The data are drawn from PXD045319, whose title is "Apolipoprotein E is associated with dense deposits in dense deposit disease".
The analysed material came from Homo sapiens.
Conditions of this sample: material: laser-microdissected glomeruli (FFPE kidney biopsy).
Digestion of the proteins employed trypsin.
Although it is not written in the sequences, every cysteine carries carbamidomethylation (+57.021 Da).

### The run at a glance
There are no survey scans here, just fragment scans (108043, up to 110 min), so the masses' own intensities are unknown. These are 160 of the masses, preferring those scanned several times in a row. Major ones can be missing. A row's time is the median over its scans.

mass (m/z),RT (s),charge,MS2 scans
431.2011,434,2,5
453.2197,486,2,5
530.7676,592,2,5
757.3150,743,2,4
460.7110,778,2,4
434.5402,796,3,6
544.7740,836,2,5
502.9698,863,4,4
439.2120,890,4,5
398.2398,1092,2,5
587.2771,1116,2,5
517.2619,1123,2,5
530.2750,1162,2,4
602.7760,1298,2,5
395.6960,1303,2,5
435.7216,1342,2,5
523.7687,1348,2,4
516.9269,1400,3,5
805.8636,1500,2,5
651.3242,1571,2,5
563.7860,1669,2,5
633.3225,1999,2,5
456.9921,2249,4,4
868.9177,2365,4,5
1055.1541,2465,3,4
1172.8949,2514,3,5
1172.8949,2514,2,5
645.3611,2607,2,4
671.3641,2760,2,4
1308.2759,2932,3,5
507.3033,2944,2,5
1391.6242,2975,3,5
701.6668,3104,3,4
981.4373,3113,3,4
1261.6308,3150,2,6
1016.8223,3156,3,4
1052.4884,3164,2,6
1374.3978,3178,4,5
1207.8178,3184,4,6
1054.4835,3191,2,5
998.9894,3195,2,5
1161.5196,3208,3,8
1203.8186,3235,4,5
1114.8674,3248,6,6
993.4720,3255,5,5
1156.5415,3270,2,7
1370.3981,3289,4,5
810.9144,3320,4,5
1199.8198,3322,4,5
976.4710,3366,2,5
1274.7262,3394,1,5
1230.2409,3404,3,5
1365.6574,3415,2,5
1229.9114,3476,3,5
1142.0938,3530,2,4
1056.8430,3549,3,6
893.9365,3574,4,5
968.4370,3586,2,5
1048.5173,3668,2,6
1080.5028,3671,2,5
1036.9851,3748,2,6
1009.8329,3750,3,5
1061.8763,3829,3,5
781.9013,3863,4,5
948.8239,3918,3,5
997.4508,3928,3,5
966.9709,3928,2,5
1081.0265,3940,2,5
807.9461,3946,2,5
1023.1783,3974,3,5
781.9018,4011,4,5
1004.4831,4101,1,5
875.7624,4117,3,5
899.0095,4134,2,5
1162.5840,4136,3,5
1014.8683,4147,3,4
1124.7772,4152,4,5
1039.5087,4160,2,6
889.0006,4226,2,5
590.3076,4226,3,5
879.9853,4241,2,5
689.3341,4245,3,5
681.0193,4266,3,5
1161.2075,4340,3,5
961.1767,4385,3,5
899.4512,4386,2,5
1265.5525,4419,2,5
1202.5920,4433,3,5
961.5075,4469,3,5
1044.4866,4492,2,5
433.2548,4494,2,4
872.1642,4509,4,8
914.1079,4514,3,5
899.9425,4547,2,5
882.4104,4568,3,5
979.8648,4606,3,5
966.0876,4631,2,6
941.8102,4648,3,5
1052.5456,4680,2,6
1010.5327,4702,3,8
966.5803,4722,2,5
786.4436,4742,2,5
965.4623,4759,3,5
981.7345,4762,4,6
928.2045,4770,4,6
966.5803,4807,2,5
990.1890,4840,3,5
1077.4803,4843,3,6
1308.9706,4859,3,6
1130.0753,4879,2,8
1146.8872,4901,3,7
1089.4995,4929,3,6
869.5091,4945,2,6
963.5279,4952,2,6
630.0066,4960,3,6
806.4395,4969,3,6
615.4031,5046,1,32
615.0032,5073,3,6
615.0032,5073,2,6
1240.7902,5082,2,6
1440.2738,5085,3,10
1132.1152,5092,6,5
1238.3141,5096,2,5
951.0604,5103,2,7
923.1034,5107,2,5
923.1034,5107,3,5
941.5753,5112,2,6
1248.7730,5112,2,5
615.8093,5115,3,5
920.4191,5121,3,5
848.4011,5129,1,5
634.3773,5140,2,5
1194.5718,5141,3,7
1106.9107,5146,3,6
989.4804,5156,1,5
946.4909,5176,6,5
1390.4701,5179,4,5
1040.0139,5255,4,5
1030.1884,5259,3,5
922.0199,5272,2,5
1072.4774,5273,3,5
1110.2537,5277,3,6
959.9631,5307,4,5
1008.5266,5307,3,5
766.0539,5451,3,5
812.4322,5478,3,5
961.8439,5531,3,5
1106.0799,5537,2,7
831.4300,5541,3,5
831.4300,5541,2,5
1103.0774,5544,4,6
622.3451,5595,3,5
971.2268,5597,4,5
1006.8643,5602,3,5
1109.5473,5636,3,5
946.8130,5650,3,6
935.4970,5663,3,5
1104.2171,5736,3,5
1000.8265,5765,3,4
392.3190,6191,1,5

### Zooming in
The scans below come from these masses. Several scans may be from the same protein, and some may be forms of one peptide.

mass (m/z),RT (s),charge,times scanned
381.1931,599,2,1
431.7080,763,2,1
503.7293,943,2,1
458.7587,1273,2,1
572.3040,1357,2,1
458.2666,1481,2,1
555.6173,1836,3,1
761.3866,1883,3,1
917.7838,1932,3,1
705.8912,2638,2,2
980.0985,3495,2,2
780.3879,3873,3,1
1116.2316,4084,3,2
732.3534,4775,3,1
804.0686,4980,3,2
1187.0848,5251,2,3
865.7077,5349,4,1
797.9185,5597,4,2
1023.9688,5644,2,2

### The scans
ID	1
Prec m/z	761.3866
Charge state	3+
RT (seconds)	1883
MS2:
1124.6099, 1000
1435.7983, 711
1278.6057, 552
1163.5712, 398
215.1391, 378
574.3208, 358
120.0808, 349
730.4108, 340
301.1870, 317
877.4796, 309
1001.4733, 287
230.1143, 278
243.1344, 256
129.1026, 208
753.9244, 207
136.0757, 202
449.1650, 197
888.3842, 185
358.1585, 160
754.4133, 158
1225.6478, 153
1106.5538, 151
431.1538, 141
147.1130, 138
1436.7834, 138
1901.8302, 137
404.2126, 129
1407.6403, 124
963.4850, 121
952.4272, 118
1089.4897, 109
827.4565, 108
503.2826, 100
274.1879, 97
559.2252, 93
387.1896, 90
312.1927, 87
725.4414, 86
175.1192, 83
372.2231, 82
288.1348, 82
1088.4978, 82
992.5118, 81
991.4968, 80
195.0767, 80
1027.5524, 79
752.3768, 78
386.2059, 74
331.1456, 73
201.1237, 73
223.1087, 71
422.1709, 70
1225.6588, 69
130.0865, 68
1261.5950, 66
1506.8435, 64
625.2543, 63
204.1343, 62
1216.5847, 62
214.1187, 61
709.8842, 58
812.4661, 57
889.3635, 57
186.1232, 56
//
Candidate peptides:
- TQESCGIAPLTPSQSPKPEVR (99%)
From: Heat shock 70 kDa protein 12B (HSPA12B, Q96MM6)
Ions assigned:
ion	m/z
y_1	175.12
y_2	274.19
y_6	725.44
y_7	812.47
y_9	1027.55
y_10	1124.61
y_11	1225.66
y_13	1435.80
y_14	1506.84
y_14 2+	753.92
b_2	230.11
y_3-NH3	386.21
y_13-NH3 2+	709.88
int(PLT)	312.19
int(CGI)	331.15

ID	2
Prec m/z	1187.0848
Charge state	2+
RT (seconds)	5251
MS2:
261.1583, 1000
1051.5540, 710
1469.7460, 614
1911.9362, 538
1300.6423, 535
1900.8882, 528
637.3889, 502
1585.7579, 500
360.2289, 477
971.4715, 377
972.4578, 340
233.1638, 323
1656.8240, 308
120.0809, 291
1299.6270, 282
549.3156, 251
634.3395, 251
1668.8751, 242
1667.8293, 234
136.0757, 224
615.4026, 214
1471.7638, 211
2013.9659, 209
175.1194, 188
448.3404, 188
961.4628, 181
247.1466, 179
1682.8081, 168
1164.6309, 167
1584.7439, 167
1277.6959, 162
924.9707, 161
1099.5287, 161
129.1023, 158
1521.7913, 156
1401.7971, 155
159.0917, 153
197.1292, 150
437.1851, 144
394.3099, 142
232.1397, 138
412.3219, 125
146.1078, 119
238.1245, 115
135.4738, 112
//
Candidate peptides: none found

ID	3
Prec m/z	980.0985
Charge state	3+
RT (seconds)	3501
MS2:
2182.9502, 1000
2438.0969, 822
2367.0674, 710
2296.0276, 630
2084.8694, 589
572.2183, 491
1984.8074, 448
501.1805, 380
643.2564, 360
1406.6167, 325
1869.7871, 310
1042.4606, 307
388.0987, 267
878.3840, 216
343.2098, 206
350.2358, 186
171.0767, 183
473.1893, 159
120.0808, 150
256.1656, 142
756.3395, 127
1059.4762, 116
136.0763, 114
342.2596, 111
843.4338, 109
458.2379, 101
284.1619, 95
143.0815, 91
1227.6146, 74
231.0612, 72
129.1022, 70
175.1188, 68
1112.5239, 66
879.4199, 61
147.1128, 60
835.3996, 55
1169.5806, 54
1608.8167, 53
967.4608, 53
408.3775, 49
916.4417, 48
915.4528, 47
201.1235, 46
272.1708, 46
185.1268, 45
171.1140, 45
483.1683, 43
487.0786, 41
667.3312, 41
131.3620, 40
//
Candidate peptides: unidentified

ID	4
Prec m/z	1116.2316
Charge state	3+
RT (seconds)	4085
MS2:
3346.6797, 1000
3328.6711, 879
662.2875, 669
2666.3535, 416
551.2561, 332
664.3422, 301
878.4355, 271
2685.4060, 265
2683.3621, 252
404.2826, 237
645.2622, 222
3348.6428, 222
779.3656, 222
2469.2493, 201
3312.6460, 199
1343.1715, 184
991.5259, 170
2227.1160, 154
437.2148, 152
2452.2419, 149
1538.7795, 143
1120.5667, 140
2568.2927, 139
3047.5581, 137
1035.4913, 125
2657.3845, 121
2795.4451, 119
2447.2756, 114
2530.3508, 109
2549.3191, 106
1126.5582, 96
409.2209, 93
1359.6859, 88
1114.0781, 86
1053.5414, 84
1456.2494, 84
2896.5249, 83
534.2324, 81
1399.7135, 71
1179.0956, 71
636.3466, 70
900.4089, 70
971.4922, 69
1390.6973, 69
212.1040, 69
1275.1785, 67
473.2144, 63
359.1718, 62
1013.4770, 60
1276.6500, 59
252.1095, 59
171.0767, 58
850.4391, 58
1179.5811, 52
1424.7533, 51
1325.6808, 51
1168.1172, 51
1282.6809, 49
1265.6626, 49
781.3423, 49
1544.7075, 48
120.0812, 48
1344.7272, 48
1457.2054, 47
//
Candidate peptides: no reliable match

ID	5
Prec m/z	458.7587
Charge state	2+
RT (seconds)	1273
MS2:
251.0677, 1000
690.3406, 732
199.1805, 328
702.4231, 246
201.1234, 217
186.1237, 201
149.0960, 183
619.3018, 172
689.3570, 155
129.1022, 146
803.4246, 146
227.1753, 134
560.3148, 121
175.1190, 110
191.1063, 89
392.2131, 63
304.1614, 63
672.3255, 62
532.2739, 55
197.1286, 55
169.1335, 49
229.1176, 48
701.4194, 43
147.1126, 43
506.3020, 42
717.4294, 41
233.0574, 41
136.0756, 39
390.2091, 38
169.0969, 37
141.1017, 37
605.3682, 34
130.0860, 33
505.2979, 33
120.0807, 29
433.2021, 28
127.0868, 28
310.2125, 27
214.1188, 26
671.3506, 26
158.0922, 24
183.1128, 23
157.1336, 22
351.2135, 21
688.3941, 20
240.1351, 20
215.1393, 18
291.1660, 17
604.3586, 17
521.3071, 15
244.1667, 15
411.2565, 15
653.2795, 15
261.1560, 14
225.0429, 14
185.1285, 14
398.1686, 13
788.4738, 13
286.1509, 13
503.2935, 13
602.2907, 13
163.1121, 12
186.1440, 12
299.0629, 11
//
Candidate peptides:
- LLASVEER (99%)
From: EMILIN-1 (EMILIN1, Q9Y6C2)
Ions assigned:
ion	m/z
y_1	175.12
y_2	304.16
y_3	433.20
y_4	532.27
y_5	619.30
y_6	690.34
y_7	803.42
b_2	227.18
y_1-NH3	158.09
y_2-H2O	286.15
y_6-H2O	672.33
a_2	199.18
Further peaks fit a co-eluting peptide: DLEGLSQR, charge 2, m/z 459.24; its peaks: b_2 229.12, y_3 390.21, y_4 503.29, y_5 560.31, y_6 689.36

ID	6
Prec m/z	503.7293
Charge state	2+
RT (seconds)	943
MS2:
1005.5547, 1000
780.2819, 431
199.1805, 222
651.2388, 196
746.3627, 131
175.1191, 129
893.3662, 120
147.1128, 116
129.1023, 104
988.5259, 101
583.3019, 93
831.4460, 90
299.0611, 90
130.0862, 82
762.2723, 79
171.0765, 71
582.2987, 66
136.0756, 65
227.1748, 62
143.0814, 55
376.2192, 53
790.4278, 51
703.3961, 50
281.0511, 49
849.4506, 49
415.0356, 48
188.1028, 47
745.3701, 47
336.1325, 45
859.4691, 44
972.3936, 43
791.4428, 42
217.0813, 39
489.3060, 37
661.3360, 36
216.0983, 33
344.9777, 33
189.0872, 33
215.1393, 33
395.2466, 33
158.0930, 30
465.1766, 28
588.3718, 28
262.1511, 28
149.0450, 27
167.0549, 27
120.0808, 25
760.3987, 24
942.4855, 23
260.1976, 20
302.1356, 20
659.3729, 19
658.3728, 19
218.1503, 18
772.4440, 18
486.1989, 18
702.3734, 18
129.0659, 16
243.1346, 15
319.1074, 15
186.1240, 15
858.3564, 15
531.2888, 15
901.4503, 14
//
Candidate peptides: unassigned

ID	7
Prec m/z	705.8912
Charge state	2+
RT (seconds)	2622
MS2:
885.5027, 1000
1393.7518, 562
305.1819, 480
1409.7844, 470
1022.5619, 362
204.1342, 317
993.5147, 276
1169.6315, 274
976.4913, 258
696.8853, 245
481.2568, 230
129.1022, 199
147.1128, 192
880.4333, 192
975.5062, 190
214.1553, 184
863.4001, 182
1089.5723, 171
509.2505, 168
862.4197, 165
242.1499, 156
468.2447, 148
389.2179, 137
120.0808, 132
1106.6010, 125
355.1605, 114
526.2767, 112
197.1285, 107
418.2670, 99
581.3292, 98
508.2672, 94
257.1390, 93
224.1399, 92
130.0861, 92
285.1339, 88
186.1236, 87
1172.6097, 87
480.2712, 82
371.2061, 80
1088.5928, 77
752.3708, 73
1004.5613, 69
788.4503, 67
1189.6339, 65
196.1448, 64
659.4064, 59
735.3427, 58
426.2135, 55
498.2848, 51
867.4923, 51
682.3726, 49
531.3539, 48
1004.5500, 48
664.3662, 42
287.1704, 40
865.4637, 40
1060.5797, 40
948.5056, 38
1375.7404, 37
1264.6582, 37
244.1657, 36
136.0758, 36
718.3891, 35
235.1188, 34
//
Candidate peptides:
- QLFHPEQLITGK (85%)
- QIFHPEQLITGK (15%)
Mass alone cannot separate the I and L versions.
From: Tubulin alpha-1B chain (TUBA1B, P68363) (or a close relative)
Ions assigned (top candidate):
ion	m/z
y_1	147.11
y_2	204.13
y_3	305.18
y_4	418.27
y_5	531.35
y_6	659.41
y_7	788.45
y_8	885.50
y_9	1022.56
y_10	1169.63
b_2	242.15
b_3	389.22
b_4	526.28
b_6	752.37
b_7	880.43
b_8	993.51
b_9	1106.60
b_11	1264.66
y_1-H2O	129.10
y_1-NH3	130.09
y_2-H2O	186.12
y_3-H2O	287.17
y_8-H2O	867.49
y_9-H2O	1004.55
b_2-H2O	224.14
b_3-H2O	371.21
b_4-H2O	508.27
b_4-NH3	509.25
b_6-NH3	735.34
b_7-H2O	862.42
b_7-NH3	863.40
b_8-H2O	975.51
b_8-NH3	976.49
b_9-H2O	1088.59
b_9-NH3	1089.57
b_10-H2O	1189.63
a_2	214.16
a_4	498.28
precursor-H2O 2+	696.89
int(HP)	235.12
int(FH-CO)	257.14
int(FH)	285.13
int(PEQ)	355.16
int(PEQL)	468.24
int(PEQLI)	581.33
int(PEQLIT)	682.37
imm F	120.08

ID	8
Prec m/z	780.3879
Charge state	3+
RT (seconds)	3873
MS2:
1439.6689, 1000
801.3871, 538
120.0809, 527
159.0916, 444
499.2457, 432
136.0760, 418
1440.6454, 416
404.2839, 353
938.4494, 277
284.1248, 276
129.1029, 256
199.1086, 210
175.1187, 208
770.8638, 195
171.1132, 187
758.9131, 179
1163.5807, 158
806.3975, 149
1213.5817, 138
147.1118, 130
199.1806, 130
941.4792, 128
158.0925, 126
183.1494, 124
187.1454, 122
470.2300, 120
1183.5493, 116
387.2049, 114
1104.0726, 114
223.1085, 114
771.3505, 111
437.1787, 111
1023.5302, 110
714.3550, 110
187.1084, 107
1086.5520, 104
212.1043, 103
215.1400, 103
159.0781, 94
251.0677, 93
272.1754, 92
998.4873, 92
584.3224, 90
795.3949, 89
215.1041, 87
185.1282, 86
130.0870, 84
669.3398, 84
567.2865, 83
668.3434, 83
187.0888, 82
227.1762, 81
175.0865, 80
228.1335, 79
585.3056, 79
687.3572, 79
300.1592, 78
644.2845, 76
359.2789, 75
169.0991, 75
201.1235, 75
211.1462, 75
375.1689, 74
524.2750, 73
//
Candidate peptides:
- TPTCLLLTPEGAFHSFGYTAR (99%)
From: Heat shock 70 kDa protein 12B (HSPA12B, Q96MM6)
Ions assigned:
ion	m/z
y_1	175.12
y_5	567.29
y_6	714.36
y_7	801.39
y_8	938.45
y_11	1213.58
y_13	1439.67
y_14 2+	770.86
b_2	199.11
b_3	300.16
y_1-NH3	158.09
b_6-H2O	668.34
a_2	171.11
int(PEG)	284.12
int(TCL)	375.17
int(CLL)	387.20
int(PTCLL)	585.31
imm F	120.08
imm Y	136.08

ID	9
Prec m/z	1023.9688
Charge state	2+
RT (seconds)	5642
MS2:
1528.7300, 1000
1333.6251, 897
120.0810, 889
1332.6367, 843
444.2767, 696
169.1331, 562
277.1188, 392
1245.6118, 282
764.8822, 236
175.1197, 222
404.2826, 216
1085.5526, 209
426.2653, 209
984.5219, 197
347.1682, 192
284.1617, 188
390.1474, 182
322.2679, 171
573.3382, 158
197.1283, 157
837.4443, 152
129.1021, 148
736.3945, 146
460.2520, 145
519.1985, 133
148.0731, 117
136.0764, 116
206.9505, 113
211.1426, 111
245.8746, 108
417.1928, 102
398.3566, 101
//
Candidate peptides:
- (-17.03)-QMFEPVSCTFTYLLGDR (99%)
From: Persulfide dioxygenase ETHE1, mitochondrial (ETHE1, O95571)
Ions assigned:
ion	m/z
y_1	175.12
y_3	347.17
y_4	460.25
y_5	573.34
y_6	736.39
y_7	837.44
y_8	984.52
y_9	1085.55
y_10	1245.61
y_11	1332.64
y_13	1528.73
y_13 2+	764.88
b_3	390.15
b_4	519.20
int(PV-CO)	169.13
int(PV)	197.13
int(FE)	277.12
int(PVS)	284.16
imm F	120.08
imm Y	136.08

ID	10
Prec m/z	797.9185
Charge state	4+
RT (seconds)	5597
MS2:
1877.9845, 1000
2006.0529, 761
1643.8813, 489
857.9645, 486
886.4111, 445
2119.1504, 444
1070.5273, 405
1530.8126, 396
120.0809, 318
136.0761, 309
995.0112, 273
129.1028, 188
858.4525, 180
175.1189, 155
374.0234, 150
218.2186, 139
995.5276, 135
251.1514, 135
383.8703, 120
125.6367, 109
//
Candidate peptides:
- HLSTGTMTGLAIQYALNIAFSEAEGARPLR (90%)
From: Matrilin-2 (MATN2, O00339)
Ions assigned:
ion	m/z
y_1	175.12
y_14	1530.81
y_15	1643.88
y_16 2+	857.96
y_17	1877.98
y_18	2006.05
y_19	2119.15
b_2	251.15
b_9	886.41
b_11	1070.53
y_18-NH3 2+	995.01
imm F	120.08
imm Y	136.08

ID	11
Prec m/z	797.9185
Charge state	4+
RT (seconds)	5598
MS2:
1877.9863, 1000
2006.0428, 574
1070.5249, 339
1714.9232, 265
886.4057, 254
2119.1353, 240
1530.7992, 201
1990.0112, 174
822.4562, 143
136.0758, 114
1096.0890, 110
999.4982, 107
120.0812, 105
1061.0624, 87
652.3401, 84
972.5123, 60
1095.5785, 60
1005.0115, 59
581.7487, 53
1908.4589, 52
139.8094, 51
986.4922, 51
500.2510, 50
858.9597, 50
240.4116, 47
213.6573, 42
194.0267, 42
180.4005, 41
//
The same precursor as scan 10 and at about the same time. Shared peaks include that scan's b_9, b_11, y_14, y_17, y_18 and y_19.
Candidate peptides:
- HLSTGTMTGLAIQYALNIAFSEAEGARPLR (90%)
From: Matrilin-2 (MATN2, O00339)
Ions assigned:
ion	m/z
y_12 2+	652.34
y_14	1530.80
y_15 2+	822.46
y_16	1714.92
y_17	1877.99
y_18	2006.04
y_19	2119.14
y_20 2+	1095.58
b_9	886.41
b_10	999.50
b_10 2+	500.25
b_11	1070.52
imm F	120.08
imm Y	136.08
y_20 2+ isotope	1096.09

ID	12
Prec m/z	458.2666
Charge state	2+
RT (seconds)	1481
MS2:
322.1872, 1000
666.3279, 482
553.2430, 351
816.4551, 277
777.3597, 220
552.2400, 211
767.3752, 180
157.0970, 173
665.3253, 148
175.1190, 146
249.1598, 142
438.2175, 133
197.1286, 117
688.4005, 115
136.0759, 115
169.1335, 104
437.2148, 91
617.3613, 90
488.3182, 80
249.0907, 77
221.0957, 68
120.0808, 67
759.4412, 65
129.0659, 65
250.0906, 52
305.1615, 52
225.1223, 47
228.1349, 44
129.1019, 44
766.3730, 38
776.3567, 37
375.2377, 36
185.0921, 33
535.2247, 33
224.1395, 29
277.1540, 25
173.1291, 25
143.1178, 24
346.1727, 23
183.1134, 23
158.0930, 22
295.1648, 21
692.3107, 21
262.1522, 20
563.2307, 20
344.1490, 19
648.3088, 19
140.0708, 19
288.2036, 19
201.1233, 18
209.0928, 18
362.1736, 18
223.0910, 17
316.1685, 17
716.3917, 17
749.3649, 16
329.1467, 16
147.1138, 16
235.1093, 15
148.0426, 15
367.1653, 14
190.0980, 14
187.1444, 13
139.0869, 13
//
Candidate peptides:
- VGAAEIISR (99%)
From: Splicing factor 3B subunit 1 (SF3B1, O75533)
Ions assigned:
ion	m/z
y_1	175.12
y_2	262.15
y_3	375.24
y_4	488.32
y_5	617.36
y_6	688.40
y_7	759.44
y_8	816.46
b_2	157.10
b_3	228.13
y_1-NH3	158.09
b_2-H2O	139.09
a_2	129.10
int(GAAE)	329.15

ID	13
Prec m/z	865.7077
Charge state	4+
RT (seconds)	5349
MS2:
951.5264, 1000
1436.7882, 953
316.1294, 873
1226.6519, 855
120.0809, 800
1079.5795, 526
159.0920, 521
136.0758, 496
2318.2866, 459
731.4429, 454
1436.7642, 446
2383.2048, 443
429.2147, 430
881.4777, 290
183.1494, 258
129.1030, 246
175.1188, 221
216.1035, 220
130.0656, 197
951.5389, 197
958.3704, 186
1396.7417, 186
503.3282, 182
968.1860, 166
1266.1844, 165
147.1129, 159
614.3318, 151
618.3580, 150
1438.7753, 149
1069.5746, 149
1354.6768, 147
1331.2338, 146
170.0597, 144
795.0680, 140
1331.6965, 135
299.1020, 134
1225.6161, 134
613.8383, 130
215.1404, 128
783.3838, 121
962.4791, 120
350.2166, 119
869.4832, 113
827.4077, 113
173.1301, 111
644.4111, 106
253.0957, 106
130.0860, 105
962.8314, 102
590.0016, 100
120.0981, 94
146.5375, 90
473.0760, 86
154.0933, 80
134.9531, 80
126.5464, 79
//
Candidate peptides:
- WELLQQMNVGTRPIN(+0.98)LEPIFQGYIDSLKR (45%)
- WELLQQMN(+0.98)VGTRPINLEPIFQGYIDSLKR (35%)
- other (20%)
Localization is not certain.
From: Keratin, type II cytoskeletal 2 epidermal (KRT2, P35908) (or a close relative), a common contaminant, if the peptide is right
Ions assigned (top candidate):
ion	m/z
y_1	175.12
y_4	503.33
y_5	618.36
y_6	731.44
y_8	951.53
y_9	1079.58
y_10	1226.65
y_10 2+	613.84
y_12	1436.79
y_22 2+	1266.18
y_23 2+	1331.70
b_2	316.13
b_3	429.21
imm F	120.08
imm Y	136.08
imm W	159.09

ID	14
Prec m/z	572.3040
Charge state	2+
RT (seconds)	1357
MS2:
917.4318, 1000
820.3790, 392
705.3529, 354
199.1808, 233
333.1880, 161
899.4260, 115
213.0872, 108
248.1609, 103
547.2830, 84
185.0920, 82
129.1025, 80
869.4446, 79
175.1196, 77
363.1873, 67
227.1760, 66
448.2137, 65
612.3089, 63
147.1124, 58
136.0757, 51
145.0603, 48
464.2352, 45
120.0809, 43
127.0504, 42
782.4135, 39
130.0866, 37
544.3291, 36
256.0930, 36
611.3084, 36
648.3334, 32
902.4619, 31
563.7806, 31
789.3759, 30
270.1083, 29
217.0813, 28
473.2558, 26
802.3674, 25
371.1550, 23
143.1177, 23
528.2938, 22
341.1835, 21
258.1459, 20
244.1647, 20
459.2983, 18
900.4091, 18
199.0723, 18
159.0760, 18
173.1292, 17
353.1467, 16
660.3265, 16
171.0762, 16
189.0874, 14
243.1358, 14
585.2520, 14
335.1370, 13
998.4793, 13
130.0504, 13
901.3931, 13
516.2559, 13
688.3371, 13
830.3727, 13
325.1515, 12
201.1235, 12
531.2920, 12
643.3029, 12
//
Candidate peptides:
- ILPDGTVDGTR (99%)
From: Fibroblast growth factor 1 (FGF1, P05230)
Ions assigned:
ion	m/z
y_1	175.12
y_3	333.19
y_4	448.21
y_5	547.28
y_6	648.33
y_7	705.35
y_8	820.38
y_9	917.43
b_2	227.18
y_8-H2O	802.37
y_9-H2O	899.43
y_9-NH3	900.41
a_2	199.18
int(GT)	159.08
int(TV-CO)	173.13
int(PD-CO)	185.09
int(TV)	201.12
int(PD)	213.09
int(GTV)	258.15
int(PDG)	270.11
int(PDGT)	371.16
int(PDGTVD)	585.25

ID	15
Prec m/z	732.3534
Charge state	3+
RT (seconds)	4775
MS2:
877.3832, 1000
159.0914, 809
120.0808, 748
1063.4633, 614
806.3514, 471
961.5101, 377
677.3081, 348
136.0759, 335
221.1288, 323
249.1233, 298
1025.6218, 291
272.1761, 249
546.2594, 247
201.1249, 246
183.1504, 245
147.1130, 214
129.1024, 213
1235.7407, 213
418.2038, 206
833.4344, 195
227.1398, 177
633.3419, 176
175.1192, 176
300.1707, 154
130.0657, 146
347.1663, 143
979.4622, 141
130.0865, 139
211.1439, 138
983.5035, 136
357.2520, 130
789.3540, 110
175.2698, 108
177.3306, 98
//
Candidate peptides:
- TFLVESGVGELWAEMQAGDR (99%)
From: Heat shock 70 kDa protein 12B (HSPA12B, Q96MM6)
Ions assigned:
ion	m/z
y_1	175.12
y_3	347.17
y_4	418.20
y_5	546.26
y_6	677.31
y_7	806.35
y_8	877.38
y_9	1063.46
b_2	249.12
b_8	833.43
a_2	221.13
int(LW-CO)	272.18
int(LW)	300.17
imm F	120.08
imm W	159.09

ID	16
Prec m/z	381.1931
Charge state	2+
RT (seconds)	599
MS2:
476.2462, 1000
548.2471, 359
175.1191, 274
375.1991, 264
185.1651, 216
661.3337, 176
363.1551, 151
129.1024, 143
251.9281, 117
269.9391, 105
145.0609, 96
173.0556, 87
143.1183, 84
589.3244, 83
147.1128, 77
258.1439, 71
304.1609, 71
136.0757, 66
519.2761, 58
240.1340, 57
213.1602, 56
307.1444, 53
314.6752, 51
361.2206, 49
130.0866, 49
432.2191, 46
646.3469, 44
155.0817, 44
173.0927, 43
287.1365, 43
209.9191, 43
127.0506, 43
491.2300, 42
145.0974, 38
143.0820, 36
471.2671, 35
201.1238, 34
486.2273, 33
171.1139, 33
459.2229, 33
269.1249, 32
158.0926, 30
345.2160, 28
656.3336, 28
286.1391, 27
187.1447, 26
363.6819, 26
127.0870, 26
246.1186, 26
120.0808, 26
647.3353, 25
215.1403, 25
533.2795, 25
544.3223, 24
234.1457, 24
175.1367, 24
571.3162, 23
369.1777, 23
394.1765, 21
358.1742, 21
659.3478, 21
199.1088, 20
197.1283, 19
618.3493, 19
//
Candidate peptides:
- DGLTAER (99%)
From: Keratin, type II cytoskeletal 2 epidermal (KRT2, P35908) (or a close relative), a common contaminant
Ions assigned:
ion	m/z
y_1	175.12
y_2	304.16
y_3	375.20
y_4	476.25
y_5	589.32
y_6	646.35
b_2	173.06
b_3	286.14
y_1-NH3	158.09
y_2-NH3	287.14
y_3-NH3	358.17
y_4-NH3	459.22
y_5-H2O	571.32
y_6-H2O 2+	314.68
b_4-H2O	369.18
a_2	145.06
a_3	258.14
int(GL-CO)	143.12
int(TA-CO)	145.10
int(TA-H2O)	155.08
int(GL)	171.11
int(TA)	173.09
int(LT-CO)	187.14
int(LT-H2O)	197.13
int(LT)	215.14

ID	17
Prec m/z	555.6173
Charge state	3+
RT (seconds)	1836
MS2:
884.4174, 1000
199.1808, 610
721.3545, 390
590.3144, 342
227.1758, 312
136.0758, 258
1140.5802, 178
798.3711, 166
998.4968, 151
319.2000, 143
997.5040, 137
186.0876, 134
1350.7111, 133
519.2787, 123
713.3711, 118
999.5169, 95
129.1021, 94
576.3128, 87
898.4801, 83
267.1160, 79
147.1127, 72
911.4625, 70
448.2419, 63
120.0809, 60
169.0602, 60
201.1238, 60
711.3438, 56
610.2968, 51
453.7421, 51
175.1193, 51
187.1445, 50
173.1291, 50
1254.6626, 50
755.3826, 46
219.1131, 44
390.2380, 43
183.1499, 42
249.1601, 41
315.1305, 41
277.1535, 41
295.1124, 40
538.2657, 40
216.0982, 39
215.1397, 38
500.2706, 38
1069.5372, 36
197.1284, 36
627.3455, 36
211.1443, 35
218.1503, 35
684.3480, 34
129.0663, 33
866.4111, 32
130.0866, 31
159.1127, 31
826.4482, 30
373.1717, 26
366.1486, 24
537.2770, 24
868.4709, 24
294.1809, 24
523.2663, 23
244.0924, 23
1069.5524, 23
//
Candidate peptides:
- GQEPLADQLHSGISGR (90%)
From: Cyclin-dependent kinase inhibitor 1C (CDKN1C, P49918)
Ions assigned:
ion	m/z
y_1	175.12
y_6	576.31
y_7	713.37
y_8	826.45
y_10	1069.54
y_11	1140.58
y_12 2+	627.35
y_13	1350.71
b_2	186.09
b_3	315.13
b_7	711.34
b_2-NH3	169.06

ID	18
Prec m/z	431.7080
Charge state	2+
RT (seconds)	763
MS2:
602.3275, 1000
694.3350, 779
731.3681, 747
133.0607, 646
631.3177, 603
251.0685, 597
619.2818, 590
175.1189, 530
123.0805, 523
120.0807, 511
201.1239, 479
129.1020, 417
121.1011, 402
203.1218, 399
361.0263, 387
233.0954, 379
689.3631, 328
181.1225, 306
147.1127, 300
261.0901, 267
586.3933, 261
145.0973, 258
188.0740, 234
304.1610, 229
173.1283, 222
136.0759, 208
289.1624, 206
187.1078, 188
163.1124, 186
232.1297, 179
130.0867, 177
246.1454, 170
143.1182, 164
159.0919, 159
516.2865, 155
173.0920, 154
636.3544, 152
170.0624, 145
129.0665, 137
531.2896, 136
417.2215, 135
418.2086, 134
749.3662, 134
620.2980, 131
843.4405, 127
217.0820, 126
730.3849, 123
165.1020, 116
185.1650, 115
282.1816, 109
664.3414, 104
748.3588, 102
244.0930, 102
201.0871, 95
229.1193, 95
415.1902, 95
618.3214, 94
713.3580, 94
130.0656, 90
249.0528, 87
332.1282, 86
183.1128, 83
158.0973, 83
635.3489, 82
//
Candidate peptides:
- MEALENR (99%)
From: Matrilin-2 (MATN2, O00339)
Ions assigned:
ion	m/z
y_1	175.12
y_2	289.16
y_3	418.21
y_4	531.29
y_5	602.33
y_6	731.37
b_2	261.09
b_3	332.13
y_6-H2O	713.36
a_2	233.10

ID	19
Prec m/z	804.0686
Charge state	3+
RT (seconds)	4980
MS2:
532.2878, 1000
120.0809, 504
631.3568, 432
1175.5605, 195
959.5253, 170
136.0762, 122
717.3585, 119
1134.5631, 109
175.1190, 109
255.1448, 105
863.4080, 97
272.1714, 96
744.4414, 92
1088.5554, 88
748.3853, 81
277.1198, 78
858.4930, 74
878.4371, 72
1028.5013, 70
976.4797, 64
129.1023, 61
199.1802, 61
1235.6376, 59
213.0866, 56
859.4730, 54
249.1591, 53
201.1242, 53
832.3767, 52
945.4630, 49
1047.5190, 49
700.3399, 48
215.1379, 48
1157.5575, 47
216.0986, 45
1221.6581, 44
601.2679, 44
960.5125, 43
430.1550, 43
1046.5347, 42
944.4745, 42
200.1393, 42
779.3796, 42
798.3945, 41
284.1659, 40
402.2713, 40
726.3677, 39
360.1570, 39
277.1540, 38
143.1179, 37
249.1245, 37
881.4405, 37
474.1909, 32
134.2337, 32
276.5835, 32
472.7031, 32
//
Candidate peptides:
- FDGALNVDLTEFQ(+0.98)TNLVPYPR (30%)
- FDGALNVDLTEFQTN(+0.98)LVPYPR (10%)
- other (60%)
Localization is not certain.
From: Tubulin alpha-1B chain (TUBA1B, P68363) (or a close relative), if the peptide is right
Ions assigned (top candidate):
ion	m/z
y_1	175.12
y_2	272.17
y_4	532.29
y_5	631.36
y_6	744.44
y_7	858.49
y_8	959.53
y_9	1088.56
y_10	1235.64
b_7	717.36
b_8	832.38
b_9	945.46
b_10	1046.53
b_11	1175.56
y_2-NH3	255.14
b_6-NH3	601.27
b_7-NH3	700.34
b_10-H2O	1028.50
b_11-H2O	1157.56
precursor-NH3 3+	798.39
int(LT)	215.14
int(TN)	216.10
int(EF-CO)	249.12
int(EF)	277.12
imm F	120.08
imm Y	136.08

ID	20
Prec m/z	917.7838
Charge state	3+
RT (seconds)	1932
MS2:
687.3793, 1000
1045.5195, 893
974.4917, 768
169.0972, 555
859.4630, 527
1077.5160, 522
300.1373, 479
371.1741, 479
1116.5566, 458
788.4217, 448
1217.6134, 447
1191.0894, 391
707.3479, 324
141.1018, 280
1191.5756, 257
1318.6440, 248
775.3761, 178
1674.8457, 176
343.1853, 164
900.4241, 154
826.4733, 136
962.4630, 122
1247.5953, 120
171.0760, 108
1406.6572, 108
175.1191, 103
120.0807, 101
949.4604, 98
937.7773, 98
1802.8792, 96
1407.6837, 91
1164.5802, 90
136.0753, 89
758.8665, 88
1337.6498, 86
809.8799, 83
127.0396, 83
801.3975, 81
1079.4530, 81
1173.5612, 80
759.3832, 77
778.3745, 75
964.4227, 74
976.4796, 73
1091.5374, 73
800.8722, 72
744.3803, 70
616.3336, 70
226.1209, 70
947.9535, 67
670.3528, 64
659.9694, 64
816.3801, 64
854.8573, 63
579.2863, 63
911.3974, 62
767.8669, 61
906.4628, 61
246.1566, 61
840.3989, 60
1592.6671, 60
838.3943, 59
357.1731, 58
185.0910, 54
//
Candidate peptides:
- PAMAPGSSHLGAPASTTTAADATPSGSLAR (99%)
From: Coronin-1B (CORO1B, Q9BR76)
Ions assigned:
ion	m/z
y_1	175.12
y_2	246.16
y_7	687.38
y_8	788.42
y_9	859.46
y_10	974.49
y_11	1045.52
y_12	1116.56
y_13	1217.61
y_14	1318.64
y_18	1674.85
y_20	1802.88
y_26 2+	1191.09
b_2	169.10
b_3	300.14
b_4	371.17
b_10	949.46
b_12	1077.52
b_17 2+	767.87
y_7-NH3	670.35
b_17-H2O 2+	758.87
a_2	141.10
int(PS)	185.09
int(APG)	226.12
int(PGSSHL)	579.29

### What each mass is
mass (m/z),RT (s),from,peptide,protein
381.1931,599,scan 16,DGLTAER,"KRT2 (or a close relative), a contaminant"
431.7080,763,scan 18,MEALENR,MATN2
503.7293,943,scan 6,unassigned,-
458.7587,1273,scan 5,LLASVEER,EMILIN1
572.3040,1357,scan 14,ILPDGTVDGTR,FGF1
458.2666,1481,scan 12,VGAAEIISR,SF3B1
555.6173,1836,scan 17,GQEPLADQLHSGISGR,CDKN1C
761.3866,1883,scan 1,TQESCGIAPLTPSQSPKPEVR,HSPA12B
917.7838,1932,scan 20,PAMAPGSSHLGAPASTTTAADATPSGSLAR,CORO1B
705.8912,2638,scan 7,QLFHPEQLITGK,TUBA1B (or a close relative)
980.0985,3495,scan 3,unassigned,-
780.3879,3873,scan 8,TPTCLLLTPEGAFHSFGYTAR,HSPA12B
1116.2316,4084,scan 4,unassigned,-
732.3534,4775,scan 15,TFLVESGVGELWAEMQAGDR,HSPA12B
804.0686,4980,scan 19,FDGALNVDLTEFQ(+0.98)TNLVPYPR (only a guess),"TUBA1B (or a close relative), if the peptide is right"
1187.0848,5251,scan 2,unassigned,-
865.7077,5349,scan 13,WELLQQMNVGTRPIN(+0.98)LEPIFQGYIDSLKR (only a guess),"KRT2 (or a close relative), a contaminant, if the peptide is right"
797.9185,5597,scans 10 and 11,HLSTGTMTGLAIQYALNIAFSEAEGARPLR,MATN2
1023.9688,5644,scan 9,(-17.03)-QMFEPVSCTFTYLLGDR,ETHE1

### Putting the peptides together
- Scans 1, 8 and 15: 3 peptides of Heat shock 70 kDa protein 12B (HSPA12B, Q96MM6). These scans cover residues 32-52, 103-123 and 296-315 of its 686 residues.
- Scans 10, 11 and 18: 2 peptides of Matrilin-2 (MATN2, O00339). These scans cover residues 129-158 and 946-952 of its 956 residues.